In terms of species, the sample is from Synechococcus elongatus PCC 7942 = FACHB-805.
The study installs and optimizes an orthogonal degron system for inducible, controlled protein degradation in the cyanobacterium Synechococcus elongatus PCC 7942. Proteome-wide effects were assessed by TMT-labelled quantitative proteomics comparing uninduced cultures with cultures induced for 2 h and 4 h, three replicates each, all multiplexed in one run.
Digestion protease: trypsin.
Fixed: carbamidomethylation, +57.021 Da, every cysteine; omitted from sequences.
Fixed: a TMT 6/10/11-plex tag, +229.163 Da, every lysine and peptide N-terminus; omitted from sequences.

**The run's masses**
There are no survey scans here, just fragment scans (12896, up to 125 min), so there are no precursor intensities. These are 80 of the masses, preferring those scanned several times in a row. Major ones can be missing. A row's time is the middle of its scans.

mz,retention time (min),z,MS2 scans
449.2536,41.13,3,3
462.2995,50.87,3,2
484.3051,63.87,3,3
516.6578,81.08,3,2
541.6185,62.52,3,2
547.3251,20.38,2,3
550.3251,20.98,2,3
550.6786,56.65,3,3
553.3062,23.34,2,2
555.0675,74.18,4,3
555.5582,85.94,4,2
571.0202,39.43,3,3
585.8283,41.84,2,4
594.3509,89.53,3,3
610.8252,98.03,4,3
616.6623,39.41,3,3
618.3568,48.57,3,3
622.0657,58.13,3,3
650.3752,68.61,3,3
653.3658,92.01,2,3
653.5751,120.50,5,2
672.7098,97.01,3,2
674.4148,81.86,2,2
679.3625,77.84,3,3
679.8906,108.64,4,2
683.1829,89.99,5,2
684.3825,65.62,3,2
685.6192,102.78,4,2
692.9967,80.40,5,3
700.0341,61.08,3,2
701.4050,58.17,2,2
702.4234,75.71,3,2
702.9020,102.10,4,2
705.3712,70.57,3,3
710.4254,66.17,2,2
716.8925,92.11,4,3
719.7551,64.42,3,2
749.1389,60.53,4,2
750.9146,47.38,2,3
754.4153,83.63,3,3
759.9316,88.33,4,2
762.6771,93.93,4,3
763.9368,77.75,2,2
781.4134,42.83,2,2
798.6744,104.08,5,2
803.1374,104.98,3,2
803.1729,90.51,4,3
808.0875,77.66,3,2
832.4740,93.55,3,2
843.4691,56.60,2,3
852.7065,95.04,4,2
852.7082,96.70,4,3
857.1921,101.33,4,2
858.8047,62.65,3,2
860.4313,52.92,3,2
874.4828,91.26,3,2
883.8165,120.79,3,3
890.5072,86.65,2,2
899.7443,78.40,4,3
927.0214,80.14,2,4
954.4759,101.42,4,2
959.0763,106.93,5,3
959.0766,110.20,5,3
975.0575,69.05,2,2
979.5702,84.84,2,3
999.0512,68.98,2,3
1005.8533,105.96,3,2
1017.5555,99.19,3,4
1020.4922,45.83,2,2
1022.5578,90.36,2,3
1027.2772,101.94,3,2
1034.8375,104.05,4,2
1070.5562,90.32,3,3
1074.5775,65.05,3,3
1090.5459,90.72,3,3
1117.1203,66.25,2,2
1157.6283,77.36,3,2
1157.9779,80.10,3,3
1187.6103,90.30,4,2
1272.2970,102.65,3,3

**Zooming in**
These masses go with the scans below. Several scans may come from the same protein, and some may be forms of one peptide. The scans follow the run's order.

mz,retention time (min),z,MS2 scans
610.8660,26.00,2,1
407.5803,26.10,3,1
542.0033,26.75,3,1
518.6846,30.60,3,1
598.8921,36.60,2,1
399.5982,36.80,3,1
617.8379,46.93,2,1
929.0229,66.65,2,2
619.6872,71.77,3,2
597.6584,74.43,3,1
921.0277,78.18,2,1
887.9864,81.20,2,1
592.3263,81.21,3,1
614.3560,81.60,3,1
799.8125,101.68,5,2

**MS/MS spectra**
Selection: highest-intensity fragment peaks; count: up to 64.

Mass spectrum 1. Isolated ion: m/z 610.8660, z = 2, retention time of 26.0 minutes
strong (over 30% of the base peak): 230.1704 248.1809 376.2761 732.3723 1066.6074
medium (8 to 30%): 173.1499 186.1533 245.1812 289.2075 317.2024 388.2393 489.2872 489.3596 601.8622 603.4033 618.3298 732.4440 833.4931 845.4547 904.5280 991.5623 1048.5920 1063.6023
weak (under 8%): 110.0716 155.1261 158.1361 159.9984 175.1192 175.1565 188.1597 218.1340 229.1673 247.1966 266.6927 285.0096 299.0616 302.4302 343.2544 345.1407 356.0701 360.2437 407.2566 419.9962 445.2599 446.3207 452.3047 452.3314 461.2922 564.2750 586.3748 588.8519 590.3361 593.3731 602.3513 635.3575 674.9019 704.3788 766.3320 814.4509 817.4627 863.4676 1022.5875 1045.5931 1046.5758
ID: SATENLK (confident, 99%)
Source protein: D-fructose 1,6-bisphosphatase class 2/sedoheptulose 1,7-bisphosphatase (Synpcc7942_0505, Q31QY2)
Explained peaks: 230.1704 -> intact tag; 289.2075 -> a1; 317.2024 -> b1; 345.1407 -> internal-TEN; 360.2437 -> a2; 376.2761 -> y1; 388.2393 -> b2; 461.2922 -> a3; 489.2872 -> b3; 489.3596 -> y2; 586.3748 -> y3-NH3; 590.3361 -> a4; 601.8622 -> precursor-H2O 2+; 602.3513 -> precursor-NH3 2+; 603.4033 -> y3; 618.3298 -> b4; 704.3788 -> a5; 732.3723 -> b5; 732.4440 -> y4; 817.4627 -> a6; 833.4931 -> y5; 845.4547 -> b6; 904.5280 -> y6

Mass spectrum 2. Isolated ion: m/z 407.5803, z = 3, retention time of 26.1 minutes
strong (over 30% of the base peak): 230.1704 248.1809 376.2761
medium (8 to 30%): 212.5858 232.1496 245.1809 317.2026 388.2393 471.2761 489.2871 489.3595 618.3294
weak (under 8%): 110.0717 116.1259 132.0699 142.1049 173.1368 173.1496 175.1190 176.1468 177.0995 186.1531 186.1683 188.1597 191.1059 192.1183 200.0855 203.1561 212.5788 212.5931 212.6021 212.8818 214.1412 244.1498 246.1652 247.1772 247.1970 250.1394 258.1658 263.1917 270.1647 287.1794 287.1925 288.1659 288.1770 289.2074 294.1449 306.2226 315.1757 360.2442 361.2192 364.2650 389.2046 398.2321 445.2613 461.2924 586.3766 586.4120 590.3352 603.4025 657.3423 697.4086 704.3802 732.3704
The same neutral mass as scan 1, at another charge and at about the same time. Shared peaks include scan 1's b1, b2, b3, b4, b5, y1, y2 and y3.
ID: SATENLK (confident, 99%)
Source protein: D-fructose 1,6-bisphosphatase class 2/sedoheptulose 1,7-bisphosphatase (Synpcc7942_0505, Q31QY2)
Explained peaks: 230.1704 -> intact tag; 245.1809 -> y2 2+; 289.2074 -> a1; 317.2026 -> b1; 360.2442 -> a2; 376.2761 -> y1; 388.2393 -> b2; 461.2924 -> a3; 471.2761 -> b3-H2O; 489.2871 -> b3; 489.3595 -> y2; 586.3766 -> y3-NH3; 590.3352 -> a4; 603.4025 -> y3; 618.3294 -> b4; 704.3802 -> a5; 732.3704 -> b5

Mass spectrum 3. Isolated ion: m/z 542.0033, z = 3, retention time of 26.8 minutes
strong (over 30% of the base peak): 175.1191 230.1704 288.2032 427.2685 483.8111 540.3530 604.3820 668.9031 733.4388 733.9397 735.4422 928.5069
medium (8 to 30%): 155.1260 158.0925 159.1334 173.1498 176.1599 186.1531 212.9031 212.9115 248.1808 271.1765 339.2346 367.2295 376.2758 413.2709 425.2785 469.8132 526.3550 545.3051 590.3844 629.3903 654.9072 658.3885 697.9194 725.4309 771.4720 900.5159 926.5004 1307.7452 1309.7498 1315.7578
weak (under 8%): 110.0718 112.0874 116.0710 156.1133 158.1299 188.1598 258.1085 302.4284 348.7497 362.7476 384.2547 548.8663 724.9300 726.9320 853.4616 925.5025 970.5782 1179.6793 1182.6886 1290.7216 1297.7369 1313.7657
ID: HKELIQEIR (confident, 99%)
Source protein: D-fructose 1,6-bisphosphatase class 2/sedoheptulose 1,7-bisphosphatase (Synpcc7942_0505, Q31QY2)
Explained peaks: 110.0718 -> H immonium; 112.0874 -> R-NH3 immonium; 158.0925 -> y1-NH3; 175.1191 -> y1; 230.1704 -> intact tag; 258.1085 -> internal-QE; 271.1765 -> y2-NH3; 288.2032 -> y2; 339.2346 -> a1; 362.7476 -> b2 2+; 367.2295 -> b1; 427.2685 -> b3 2+; 483.8111 -> b4 2+; 540.3530 -> b5 2+; 545.3051 -> y4; 604.3820 -> b6 2+; 629.3903 -> y8 2+; 658.3885 -> y5; 668.9031 -> b7 2+; 771.4720 -> y6; 900.5159 -> y7

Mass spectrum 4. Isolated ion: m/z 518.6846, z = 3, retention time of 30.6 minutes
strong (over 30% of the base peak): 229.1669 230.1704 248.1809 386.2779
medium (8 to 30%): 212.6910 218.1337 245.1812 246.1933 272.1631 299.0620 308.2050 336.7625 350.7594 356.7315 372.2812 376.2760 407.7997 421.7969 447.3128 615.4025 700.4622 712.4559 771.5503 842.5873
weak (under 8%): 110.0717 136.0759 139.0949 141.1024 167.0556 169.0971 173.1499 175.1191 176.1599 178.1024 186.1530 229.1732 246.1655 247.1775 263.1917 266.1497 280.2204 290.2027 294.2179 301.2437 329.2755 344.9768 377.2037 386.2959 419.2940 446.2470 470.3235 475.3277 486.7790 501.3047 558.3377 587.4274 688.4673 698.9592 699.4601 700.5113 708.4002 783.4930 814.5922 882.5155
ID: KLAAPPAAK (confident, 99%)
Source protein: D-fructose 1,6-bisphosphatase class 2/sedoheptulose 1,7-bisphosphatase (Synpcc7942_0505, Q31QY2)
Explained peaks: 230.1704 -> intact tag; 266.1497 -> internal-APP; 294.2179 -> b1 2+; 308.2050 -> y4 2+; 350.7594 -> b2 2+; 356.7315 -> y5 2+; 376.2760 -> y1; 386.2779 -> b3 2+; 421.7969 -> b4 2+; 447.3128 -> y2; 470.3235 -> b5 2+; 587.4274 -> b1; 615.4025 -> y4; 700.5113 -> b2; 712.4559 -> y5; 771.5503 -> b3; 783.4930 -> y6; 814.5922 -> a4; 842.5873 -> b4

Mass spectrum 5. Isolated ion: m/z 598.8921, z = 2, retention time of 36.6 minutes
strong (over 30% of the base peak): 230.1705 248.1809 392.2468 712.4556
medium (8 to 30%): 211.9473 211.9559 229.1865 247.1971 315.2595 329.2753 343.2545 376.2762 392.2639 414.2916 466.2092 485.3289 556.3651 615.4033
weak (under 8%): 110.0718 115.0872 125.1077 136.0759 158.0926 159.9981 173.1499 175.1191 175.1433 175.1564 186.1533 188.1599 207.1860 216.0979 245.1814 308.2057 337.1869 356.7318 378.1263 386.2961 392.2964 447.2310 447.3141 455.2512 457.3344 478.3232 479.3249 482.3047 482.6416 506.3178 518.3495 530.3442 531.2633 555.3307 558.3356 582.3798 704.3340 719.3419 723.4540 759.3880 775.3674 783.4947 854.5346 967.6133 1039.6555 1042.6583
Compared with scan 4, this peptide measures about 357.26 Da lighter. Shared peaks include scan 4's y1, y2, y4, y4 2+, y5, y5 2+ and y6. Shifted by that mass: scan 4's b2 to 343.2545 (b1 here), b3 to 414.2916 (b2 here), b4 to 485.3289 (b3 here).
ID: LAAPPAAK (confident, 99%)
Source protein: D-fructose 1,6-bisphosphatase class 2/sedoheptulose 1,7-bisphosphatase (Synpcc7942_0505, Q31QY2)
Explained peaks: 230.1705 -> intact tag; 308.2057 -> y4 2+; 315.2595 -> a1; 337.1869 -> internal-AAPP; 343.2545 -> b1; 356.7318 -> y5 2+; 376.2762 -> y1; 386.2961 -> a2; 392.2468 -> y6 2+; 414.2916 -> b2; 447.3141 -> y2; 457.3344 -> a3; 485.3289 -> b3; 518.3495 -> y3; 582.3798 -> b4; 615.4033 -> y4; 712.4556 -> y5; 783.4947 -> y6; 854.5346 -> y7

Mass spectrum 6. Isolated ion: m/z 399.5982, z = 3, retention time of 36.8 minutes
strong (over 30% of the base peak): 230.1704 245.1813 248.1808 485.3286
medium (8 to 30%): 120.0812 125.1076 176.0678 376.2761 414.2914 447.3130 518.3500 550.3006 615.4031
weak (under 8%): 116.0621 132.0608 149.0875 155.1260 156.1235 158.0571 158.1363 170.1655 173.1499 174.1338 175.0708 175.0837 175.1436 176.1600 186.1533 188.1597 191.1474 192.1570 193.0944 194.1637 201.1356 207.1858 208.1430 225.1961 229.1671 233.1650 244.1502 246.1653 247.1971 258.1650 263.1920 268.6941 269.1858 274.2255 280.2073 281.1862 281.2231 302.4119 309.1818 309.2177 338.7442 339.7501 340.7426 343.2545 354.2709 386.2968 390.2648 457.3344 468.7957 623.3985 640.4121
Same neutral mass as scan 5, in a different charge state and at about the same time. Shared peaks include that scan's b1, b2, b3, y1, y2, y3 and y4.
ID: LAAPPAAK (confident, 99%)
Source protein: D-fructose 1,6-bisphosphatase class 2/sedoheptulose 1,7-bisphosphatase (Synpcc7942_0505, Q31QY2)
Explained peaks: 230.1704 -> intact tag; 343.2545 -> b1; 376.2761 -> y1; 386.2968 -> a2; 414.2914 -> b2; 447.3130 -> y2; 457.3344 -> a3; 485.3286 -> b3; 518.3500 -> y3; 615.4031 -> y4

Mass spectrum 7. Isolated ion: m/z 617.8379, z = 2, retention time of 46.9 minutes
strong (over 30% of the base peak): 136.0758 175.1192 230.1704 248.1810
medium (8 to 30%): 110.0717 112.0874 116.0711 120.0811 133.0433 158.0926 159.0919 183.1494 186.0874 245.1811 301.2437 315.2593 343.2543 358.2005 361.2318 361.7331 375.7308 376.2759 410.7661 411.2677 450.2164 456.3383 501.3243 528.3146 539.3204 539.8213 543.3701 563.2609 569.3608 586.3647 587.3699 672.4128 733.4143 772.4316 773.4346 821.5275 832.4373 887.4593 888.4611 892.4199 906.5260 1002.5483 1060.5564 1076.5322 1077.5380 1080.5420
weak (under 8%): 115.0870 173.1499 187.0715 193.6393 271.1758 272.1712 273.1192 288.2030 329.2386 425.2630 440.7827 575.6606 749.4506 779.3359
ID: ILSECLDR (confident, 99%)
Source protein: D-fructose 1,6-bisphosphatase class 2/sedoheptulose 1,7-bisphosphatase (Synpcc7942_0505, Q31QY2)
Explained peaks: 112.0874 -> R-NH3 immonium; 133.0433 -> C(cam) immonium; 158.0926 -> y1-NH3; 175.1192 -> y1; 230.1704 -> intact tag; 273.1192 -> y2-NH3; 315.2593 -> a1; 343.2543 -> b1; 456.3383 -> b2; 543.3701 -> b3; 563.2609 -> y4; 672.4128 -> b4; 779.3359 -> y6; 832.4373 -> b5; 892.4199 -> y7; 1060.5564 -> b7
Probably co-isolated: RVTYVIDGEGQIIR (3+), giving 288.2030 -> y2; 586.3647 -> y5; 749.4506 -> b4; 772.4316 -> y7; 887.4593 -> y8

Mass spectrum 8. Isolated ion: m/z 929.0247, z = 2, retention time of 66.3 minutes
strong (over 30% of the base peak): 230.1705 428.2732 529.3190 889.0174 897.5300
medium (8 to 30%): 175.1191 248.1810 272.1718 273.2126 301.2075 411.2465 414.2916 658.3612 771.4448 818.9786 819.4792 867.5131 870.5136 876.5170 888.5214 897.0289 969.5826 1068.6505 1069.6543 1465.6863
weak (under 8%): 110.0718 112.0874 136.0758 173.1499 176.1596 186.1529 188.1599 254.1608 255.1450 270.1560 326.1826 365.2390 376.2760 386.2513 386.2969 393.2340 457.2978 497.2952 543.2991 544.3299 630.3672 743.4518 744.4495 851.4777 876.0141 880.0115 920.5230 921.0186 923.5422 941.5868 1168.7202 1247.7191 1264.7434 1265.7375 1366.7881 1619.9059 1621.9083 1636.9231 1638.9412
ID: AIDELVVVVM(+15.99)DRPR (confident, 99%)
Source protein: D-fructose 1,6-bisphosphatase class 2/sedoheptulose 1,7-bisphosphatase (Synpcc7942_0505, Q31QY2)
Explained peaks: 112.0874 -> R-NH3 immonium; 175.1191 -> y1; 230.1705 -> intact tag; 254.1608 -> y2-H2O; 255.1450 -> y2-NH3; 272.1718 -> y2; 273.2126 -> a1; 301.2075 -> b1; 386.2969 -> a2; 411.2465 -> y3-NH3; 414.2916 -> b2; 428.2732 -> y3; 529.3190 -> b3; 543.2991 -> y4; 630.3672 -> a4; 658.3612 -> b4; 743.4518 -> a5; 771.4448 -> b5; 870.5136 -> b6; 897.0289 -> precursor-CH4SO 2+; 923.5422 -> y8-CH4SO; 941.5868 -> a7; 969.5826 -> b7; 1068.6505 -> b8; 1069.6543 -> b8 isotope; 1264.7434 -> y11-CH4SO; 1265.7375 -> y11-CH4SO isotope

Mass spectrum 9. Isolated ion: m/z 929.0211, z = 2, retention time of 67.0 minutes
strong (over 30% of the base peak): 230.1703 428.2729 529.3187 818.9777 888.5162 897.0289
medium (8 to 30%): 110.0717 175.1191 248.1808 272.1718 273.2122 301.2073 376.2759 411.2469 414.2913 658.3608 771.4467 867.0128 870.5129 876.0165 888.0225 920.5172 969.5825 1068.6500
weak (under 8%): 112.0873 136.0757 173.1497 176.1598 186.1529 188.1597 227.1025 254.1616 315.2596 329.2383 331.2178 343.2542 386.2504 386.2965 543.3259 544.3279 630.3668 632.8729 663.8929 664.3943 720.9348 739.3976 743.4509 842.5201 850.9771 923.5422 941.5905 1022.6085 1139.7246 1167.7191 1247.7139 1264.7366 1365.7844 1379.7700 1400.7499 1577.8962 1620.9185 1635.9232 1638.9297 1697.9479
Same precursor as scan 8. Shared peaks include that scan's b4, b5, b6, b7, b8, y1, y2 and y3.
ID: AIDELVVVVM(+15.99)DRPR (confident, 99%)
Source protein: D-fructose 1,6-bisphosphatase class 2/sedoheptulose 1,7-bisphosphatase (Synpcc7942_0505, Q31QY2)
Explained peaks: 112.0873 -> R-NH3 immonium; 175.1191 -> y1; 230.1703 -> intact tag; 254.1616 -> y2-H2O; 272.1718 -> y2; 273.2122 -> a1; 301.2073 -> b1; 386.2965 -> a2; 411.2469 -> y3-NH3; 414.2913 -> b2; 428.2729 -> y3; 529.3187 -> b3; 630.3668 -> a4; 658.3608 -> b4; 743.4509 -> a5; 771.4467 -> b5; 842.5201 -> a6; 870.5129 -> b6; 897.0289 -> precursor-CH4SO 2+; 920.5172 -> precursor-NH3 2+; 923.5422 -> y8-CH4SO; 941.5905 -> a7; 969.5825 -> b7; 1022.6085 -> y9-CH4SO; 1068.6500 -> b8; 1139.7246 -> a9; 1167.7191 -> b9; 1264.7366 -> y11-CH4SO; 1365.7844 -> b11-CH4SO; 1379.7700 -> y12-CH4SO

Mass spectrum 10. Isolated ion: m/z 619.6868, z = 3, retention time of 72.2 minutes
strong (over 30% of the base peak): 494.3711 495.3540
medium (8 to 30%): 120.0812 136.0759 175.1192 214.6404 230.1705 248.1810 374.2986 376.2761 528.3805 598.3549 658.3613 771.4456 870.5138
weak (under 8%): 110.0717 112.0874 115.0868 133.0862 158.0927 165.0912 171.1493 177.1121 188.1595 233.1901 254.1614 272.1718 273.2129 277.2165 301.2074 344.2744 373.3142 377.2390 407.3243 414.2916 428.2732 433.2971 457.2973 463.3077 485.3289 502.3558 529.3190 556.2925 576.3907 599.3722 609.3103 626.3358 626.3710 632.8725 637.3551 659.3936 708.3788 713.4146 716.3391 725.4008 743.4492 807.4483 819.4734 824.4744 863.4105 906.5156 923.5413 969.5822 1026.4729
The same neutral mass as scan 8, in a different charge state, but 6 min later. Shared peaks include scan 8's b3, b4, b5, b6, b7, y1, y2 and y3.
ID: AIDELVVVVM(+15.99)DRPR (confident, 99%)
Source protein: D-fructose 1,6-bisphosphatase class 2/sedoheptulose 1,7-bisphosphatase (Synpcc7942_0505, Q31QY2)
Explained peaks: 112.0874 -> R-NH3 immonium; 158.0927 -> y1-NH3; 175.1192 -> y1; 214.6404 -> y3 2+; 230.1705 -> intact tag; 254.1614 -> y2-H2O; 272.1718 -> y2; 273.2129 -> a1; 301.2074 -> b1; 414.2916 -> b2; 428.2732 -> y3; 529.3190 -> b3; 598.3549 -> precursor-CH4SO 3+; 626.3358 -> y5-CH4SO; 658.3613 -> b4; 725.4008 -> y6-CH4SO; 743.4492 -> a5; 771.4456 -> b5; 824.4744 -> y7-CH4SO; 870.5138 -> b6; 923.5413 -> y8-CH4SO; 969.5822 -> b7

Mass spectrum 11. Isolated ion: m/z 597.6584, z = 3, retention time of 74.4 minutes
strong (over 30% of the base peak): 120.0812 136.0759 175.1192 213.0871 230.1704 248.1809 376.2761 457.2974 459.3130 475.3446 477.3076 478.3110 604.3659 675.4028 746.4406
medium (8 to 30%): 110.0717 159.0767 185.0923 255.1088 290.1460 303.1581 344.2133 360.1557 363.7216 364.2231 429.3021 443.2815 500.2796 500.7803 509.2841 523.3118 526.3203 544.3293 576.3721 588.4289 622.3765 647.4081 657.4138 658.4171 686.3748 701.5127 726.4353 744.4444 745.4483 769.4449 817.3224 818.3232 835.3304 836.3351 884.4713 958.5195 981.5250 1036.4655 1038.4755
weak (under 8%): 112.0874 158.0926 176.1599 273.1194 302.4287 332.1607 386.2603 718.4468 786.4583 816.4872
ID: GGLFAAPDFYM(+15.99)K (confident, 99%)
Source protein: D-fructose 1,6-bisphosphatase class 2/sedoheptulose 1,7-bisphosphatase (Synpcc7942_0505, Q31QY2)
Explained peaks: 120.0812 -> F immonium; 136.0759 -> Y immonium; 230.1704 -> intact tag; 344.2133 -> b2; 360.1557 -> internal-PDF; 376.2761 -> y1; 429.3021 -> a3; 457.2974 -> b3; 459.3130 -> y2-CH4SO; 523.3118 -> y2; 576.3721 -> a4; 604.3659 -> b4; 622.3765 -> y3-CH4SO; 647.4081 -> a5; 675.4028 -> b5; 686.3748 -> y3; 718.4468 -> a6; 746.4406 -> b6; 769.4449 -> y4-CH4SO; 884.4713 -> y5-CH4SO; 958.5195 -> b8; 981.5250 -> y6-CH4SO
Probably co-isolated: AAATISANSALIVK (3+), giving 443.2815 -> b3; 475.3446 -> y2; 544.3293 -> b4; 588.4289 -> y3; 657.4138 -> b5; 701.5127 -> y4; 744.4444 -> b6

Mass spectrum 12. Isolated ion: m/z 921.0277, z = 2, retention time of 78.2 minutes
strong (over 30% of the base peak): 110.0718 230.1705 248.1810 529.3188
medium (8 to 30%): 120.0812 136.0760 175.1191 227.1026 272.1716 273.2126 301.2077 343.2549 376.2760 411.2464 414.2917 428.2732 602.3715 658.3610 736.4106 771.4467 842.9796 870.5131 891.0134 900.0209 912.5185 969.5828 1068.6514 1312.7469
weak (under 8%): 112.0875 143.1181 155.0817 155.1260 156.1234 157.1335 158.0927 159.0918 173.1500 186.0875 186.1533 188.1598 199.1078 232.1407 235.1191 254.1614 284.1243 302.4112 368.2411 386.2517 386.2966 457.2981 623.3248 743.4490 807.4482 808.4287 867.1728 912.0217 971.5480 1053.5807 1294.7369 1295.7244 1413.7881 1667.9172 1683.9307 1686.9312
Compared with scan 9, the neutral mass is about 15.99 Da lighter. Shared peaks include that scan's b4, b5, b6, b7, b8, y1, y2 and y3.
ID: AIDELVVVVMDRPR (confident, 99%)
Source protein: D-fructose 1,6-bisphosphatase class 2/sedoheptulose 1,7-bisphosphatase (Synpcc7942_0505, Q31QY2)
Explained peaks: 112.0875 -> R-NH3 immonium; 158.0927 -> y1-NH3; 175.1191 -> y1; 230.1705 -> intact tag; 254.1614 -> y2-H2O; 272.1716 -> y2; 273.2126 -> a1; 301.2077 -> b1; 386.2966 -> a2; 411.2464 -> y3-NH3; 414.2917 -> b2; 428.2732 -> y3; 529.3188 -> b3; 658.3610 -> b4; 743.4490 -> a5; 771.4467 -> b5; 870.5131 -> b6; 912.0217 -> precursor-H2O 2+; 912.5185 -> precursor-NH3 2+; 969.5828 -> b7; 971.5480 -> y8; 1053.5807 -> y9-NH3; 1068.6514 -> b8; 1294.7369 -> y11-H2O; 1295.7244 -> y11-NH3; 1312.7469 -> y11; 1413.7881 -> b11

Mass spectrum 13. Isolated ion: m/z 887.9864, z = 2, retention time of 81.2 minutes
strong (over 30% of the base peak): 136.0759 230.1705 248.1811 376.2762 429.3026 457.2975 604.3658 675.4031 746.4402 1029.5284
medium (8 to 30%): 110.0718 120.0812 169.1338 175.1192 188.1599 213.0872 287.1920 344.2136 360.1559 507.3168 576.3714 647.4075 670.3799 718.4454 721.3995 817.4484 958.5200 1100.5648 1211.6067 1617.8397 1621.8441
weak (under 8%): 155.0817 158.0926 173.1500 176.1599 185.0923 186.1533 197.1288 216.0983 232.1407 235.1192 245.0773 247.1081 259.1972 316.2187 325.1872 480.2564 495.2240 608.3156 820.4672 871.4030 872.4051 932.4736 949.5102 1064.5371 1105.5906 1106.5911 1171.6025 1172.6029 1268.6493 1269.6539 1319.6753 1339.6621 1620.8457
Compared with scan 11, this peptide measures about 16.00 Da lighter. The peaks in common include that scan's b2, b3, b4, b5, b6, b8 and y1. Shifted by that mass: that scan's y2 to 507.3168, y3 to 670.3799.
ID: GGLFAAPDFYMK (confident, 99%)
Source protein: D-fructose 1,6-bisphosphatase class 2/sedoheptulose 1,7-bisphosphatase (Synpcc7942_0505, Q31QY2)
Explained peaks: 120.0812 -> F immonium; 136.0759 -> Y immonium; 185.0923 -> internal-PD-CO; 213.0872 -> internal-PD; 230.1705 -> intact tag; 259.1972 -> a1; 287.1920 -> b1; 316.2187 -> a2; 344.2136 -> b2; 360.1559 -> internal-PDF; 376.2762 -> y1; 429.3026 -> a3; 457.2975 -> b3; 507.3168 -> y2; 576.3714 -> a4; 604.3658 -> b4; 647.4075 -> a5; 670.3799 -> y3; 675.4031 -> b5; 718.4454 -> a6; 746.4402 -> b6; 817.4484 -> y4; 932.4736 -> y5; 958.5200 -> b8; 1029.5284 -> y6; 1100.5648 -> y7; 1105.5906 -> b9; 1106.5911 -> b9 isotope; 1171.6025 -> y8; 1172.6029 -> y8 isotope; 1268.6493 -> b10; 1269.6539 -> b10 isotope

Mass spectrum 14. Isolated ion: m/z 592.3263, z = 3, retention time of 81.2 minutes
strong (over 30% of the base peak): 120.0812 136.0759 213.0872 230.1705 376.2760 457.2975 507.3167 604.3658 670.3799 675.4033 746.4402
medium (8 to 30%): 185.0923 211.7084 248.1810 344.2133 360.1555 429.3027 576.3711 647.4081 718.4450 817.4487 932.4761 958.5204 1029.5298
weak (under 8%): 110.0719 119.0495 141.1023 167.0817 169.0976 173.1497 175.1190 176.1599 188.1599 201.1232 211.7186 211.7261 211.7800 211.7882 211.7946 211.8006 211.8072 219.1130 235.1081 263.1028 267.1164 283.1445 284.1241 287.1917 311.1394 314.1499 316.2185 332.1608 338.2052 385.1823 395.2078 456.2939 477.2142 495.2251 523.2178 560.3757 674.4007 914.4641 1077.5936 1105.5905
Same neutral mass as scan 13, in a different charge state and at about the same time. Recurring here: that scan's b8, b9, y1, y2, y3, y4, y5 and y6.
ID: GGLFAAPDFYMK (confident, 99%)
Source protein: D-fructose 1,6-bisphosphatase class 2/sedoheptulose 1,7-bisphosphatase (Synpcc7942_0505, Q31QY2)
Explained peaks: 120.0812 -> F immonium; 136.0759 -> Y immonium; 141.1023 -> internal-AP-CO; 169.0976 -> internal-AP; 185.0923 -> internal-PD-CO; 213.0872 -> internal-PD; 219.1130 -> internal-FA; 230.1705 -> intact tag; 235.1081 -> internal-DF-CO; 263.1028 -> internal-DF; 283.1445 -> internal-FY-CO; 284.1241 -> internal-APD; 287.1917 -> b1; 311.1394 -> internal-FY; 316.2185 -> a2; 344.2133 -> b2; 360.1555 -> internal-PDF; 376.2760 -> y1; 429.3027 -> a3; 457.2975 -> b3; 507.3167 -> y2; 523.2178 -> internal-PDFY; 576.3711 -> a4; 604.3658 -> b4; 647.4081 -> a5; 670.3799 -> y3; 675.4033 -> b5; 718.4450 -> a6; 746.4402 -> b6; 817.4487 -> y4; 914.4641 -> y5-H2O; 932.4761 -> y5; 958.5204 -> b8; 1029.5298 -> y6; 1077.5936 -> a9; 1105.5905 -> b9

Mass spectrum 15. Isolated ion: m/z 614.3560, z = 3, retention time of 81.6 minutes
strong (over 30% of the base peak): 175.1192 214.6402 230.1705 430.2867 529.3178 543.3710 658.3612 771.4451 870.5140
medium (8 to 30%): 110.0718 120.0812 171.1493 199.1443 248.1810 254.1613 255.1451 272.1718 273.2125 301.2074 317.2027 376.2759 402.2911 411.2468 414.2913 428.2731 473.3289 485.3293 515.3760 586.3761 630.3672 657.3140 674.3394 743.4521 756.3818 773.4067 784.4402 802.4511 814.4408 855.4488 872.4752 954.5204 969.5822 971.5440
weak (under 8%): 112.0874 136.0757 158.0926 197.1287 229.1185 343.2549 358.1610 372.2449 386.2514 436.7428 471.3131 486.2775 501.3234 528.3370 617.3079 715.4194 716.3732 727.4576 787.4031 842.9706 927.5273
The same neutral mass as scan 12, in a different charge state, but 3 min later. Shared peaks include that scan's b4, b5, b6, b7, y1, y2, y3 and y8.
ID: AIDELVVVVMDRPR (confident, 99%)
Source protein: D-fructose 1,6-bisphosphatase class 2/sedoheptulose 1,7-bisphosphatase (Synpcc7942_0505, Q31QY2)
Explained peaks: 112.0874 -> R-NH3 immonium; 158.0926 -> y1-NH3; 171.1493 -> internal-VV-CO; 175.1192 -> y1; 199.1443 -> internal-VV; 214.6402 -> y3 2+; 229.1185 -> internal-ID; 230.1705 -> intact tag; 254.1613 -> y2-H2O; 255.1451 -> y2-NH3; 272.1718 -> y2; 273.2125 -> a1; 301.2074 -> b1; 358.1610 -> internal-IDE; 411.2468 -> y3-NH3; 414.2913 -> b2; 428.2731 -> y3; 436.7428 -> y7 2+; 486.2775 -> y8 2+; 501.3234 -> a3; 529.3178 -> b3; 630.3672 -> a4; 657.3140 -> y5-NH3; 658.3612 -> b4; 674.3394 -> y5; 743.4521 -> a5; 756.3818 -> y6-NH3; 771.4451 -> b5; 773.4067 -> y6; 855.4488 -> y7-NH3; 870.5140 -> b6; 872.4752 -> y7; 954.5204 -> y8-NH3; 969.5822 -> b7; 971.5440 -> y8

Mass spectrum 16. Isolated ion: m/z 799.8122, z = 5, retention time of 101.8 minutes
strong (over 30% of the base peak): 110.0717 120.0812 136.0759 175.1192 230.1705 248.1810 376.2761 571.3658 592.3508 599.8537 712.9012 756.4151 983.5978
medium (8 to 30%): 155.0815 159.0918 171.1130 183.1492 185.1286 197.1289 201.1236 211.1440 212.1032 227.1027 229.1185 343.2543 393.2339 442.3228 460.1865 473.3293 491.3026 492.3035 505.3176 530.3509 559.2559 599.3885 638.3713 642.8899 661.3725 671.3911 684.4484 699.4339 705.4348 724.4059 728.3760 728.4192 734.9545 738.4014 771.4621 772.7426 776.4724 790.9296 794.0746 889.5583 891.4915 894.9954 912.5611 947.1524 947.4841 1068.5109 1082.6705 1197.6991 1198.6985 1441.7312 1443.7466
ID: LVEIDIAVDPCEGTNLCAYGQPGSM(+15.99)AVLAISEK (probable, 90%)
Source protein: D-fructose 1,6-bisphosphatase class 2/sedoheptulose 1,7-bisphosphatase (Synpcc7942_0505, Q31QY2)
Explained peaks: 136.0759 -> Y immonium; 230.1705 -> intact tag; 343.2543 -> b1; 376.2761 -> y1; 442.3228 -> b2; 460.1865 -> internal-PGSM(+15.99)A; 505.3176 -> y2; 559.2559 -> internal-PGSM(+15.99)AV; 571.3658 -> b3; 592.3508 -> y3; 684.4484 -> b4; 705.4348 -> y4; 724.4059 -> y12 2+; 776.4724 -> y5; 889.5583 -> y6; 912.5611 -> b6; 983.5978 -> b7; 1082.6705 -> b8; 1197.6991 -> b9; 1198.6985 -> b9 isotope

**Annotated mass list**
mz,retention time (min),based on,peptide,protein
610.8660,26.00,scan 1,SATENLK,Synpcc7942_0505
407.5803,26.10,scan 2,SATENLK,Synpcc7942_0505
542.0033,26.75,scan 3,HKELIQEIR,Synpcc7942_0505
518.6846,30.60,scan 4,KLAAPPAAK,Synpcc7942_0505
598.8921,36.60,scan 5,LAAPPAAK,Synpcc7942_0505
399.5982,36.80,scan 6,LAAPPAAK,Synpcc7942_0505
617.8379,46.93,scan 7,ILSECLDR,Synpcc7942_0505
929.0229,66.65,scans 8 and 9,AIDELVVVVM(+15.99)DRPR,Synpcc7942_0505
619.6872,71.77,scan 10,AIDELVVVVM(+15.99)DRPR,Synpcc7942_0505
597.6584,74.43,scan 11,GGLFAAPDFYM(+15.99)K,Synpcc7942_0505
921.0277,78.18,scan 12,AIDELVVVVMDRPR,Synpcc7942_0505
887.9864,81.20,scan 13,GGLFAAPDFYMK,Synpcc7942_0505
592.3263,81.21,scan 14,GGLFAAPDFYMK,Synpcc7942_0505
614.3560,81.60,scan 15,AIDELVVVVMDRPR,Synpcc7942_0505
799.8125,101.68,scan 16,LVEIDIAVDPCEGTNLCAYGQPGSM(+15.99)AVLAISEK,Synpcc7942_0505

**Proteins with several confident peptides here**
- Scans 1, 2, 3, 4, 5, 6, 7, 8, 9, 10, 11, 12, 13, 14, 15 and 16: 8 peptides of D-fructose 1,6-bisphosphatase class 2/sedoheptulose 1,7-bisphosphatase (Synpcc7942_0505, Q31QY2). These scans cover residues 89-142 and 150-187 of its 345 residues.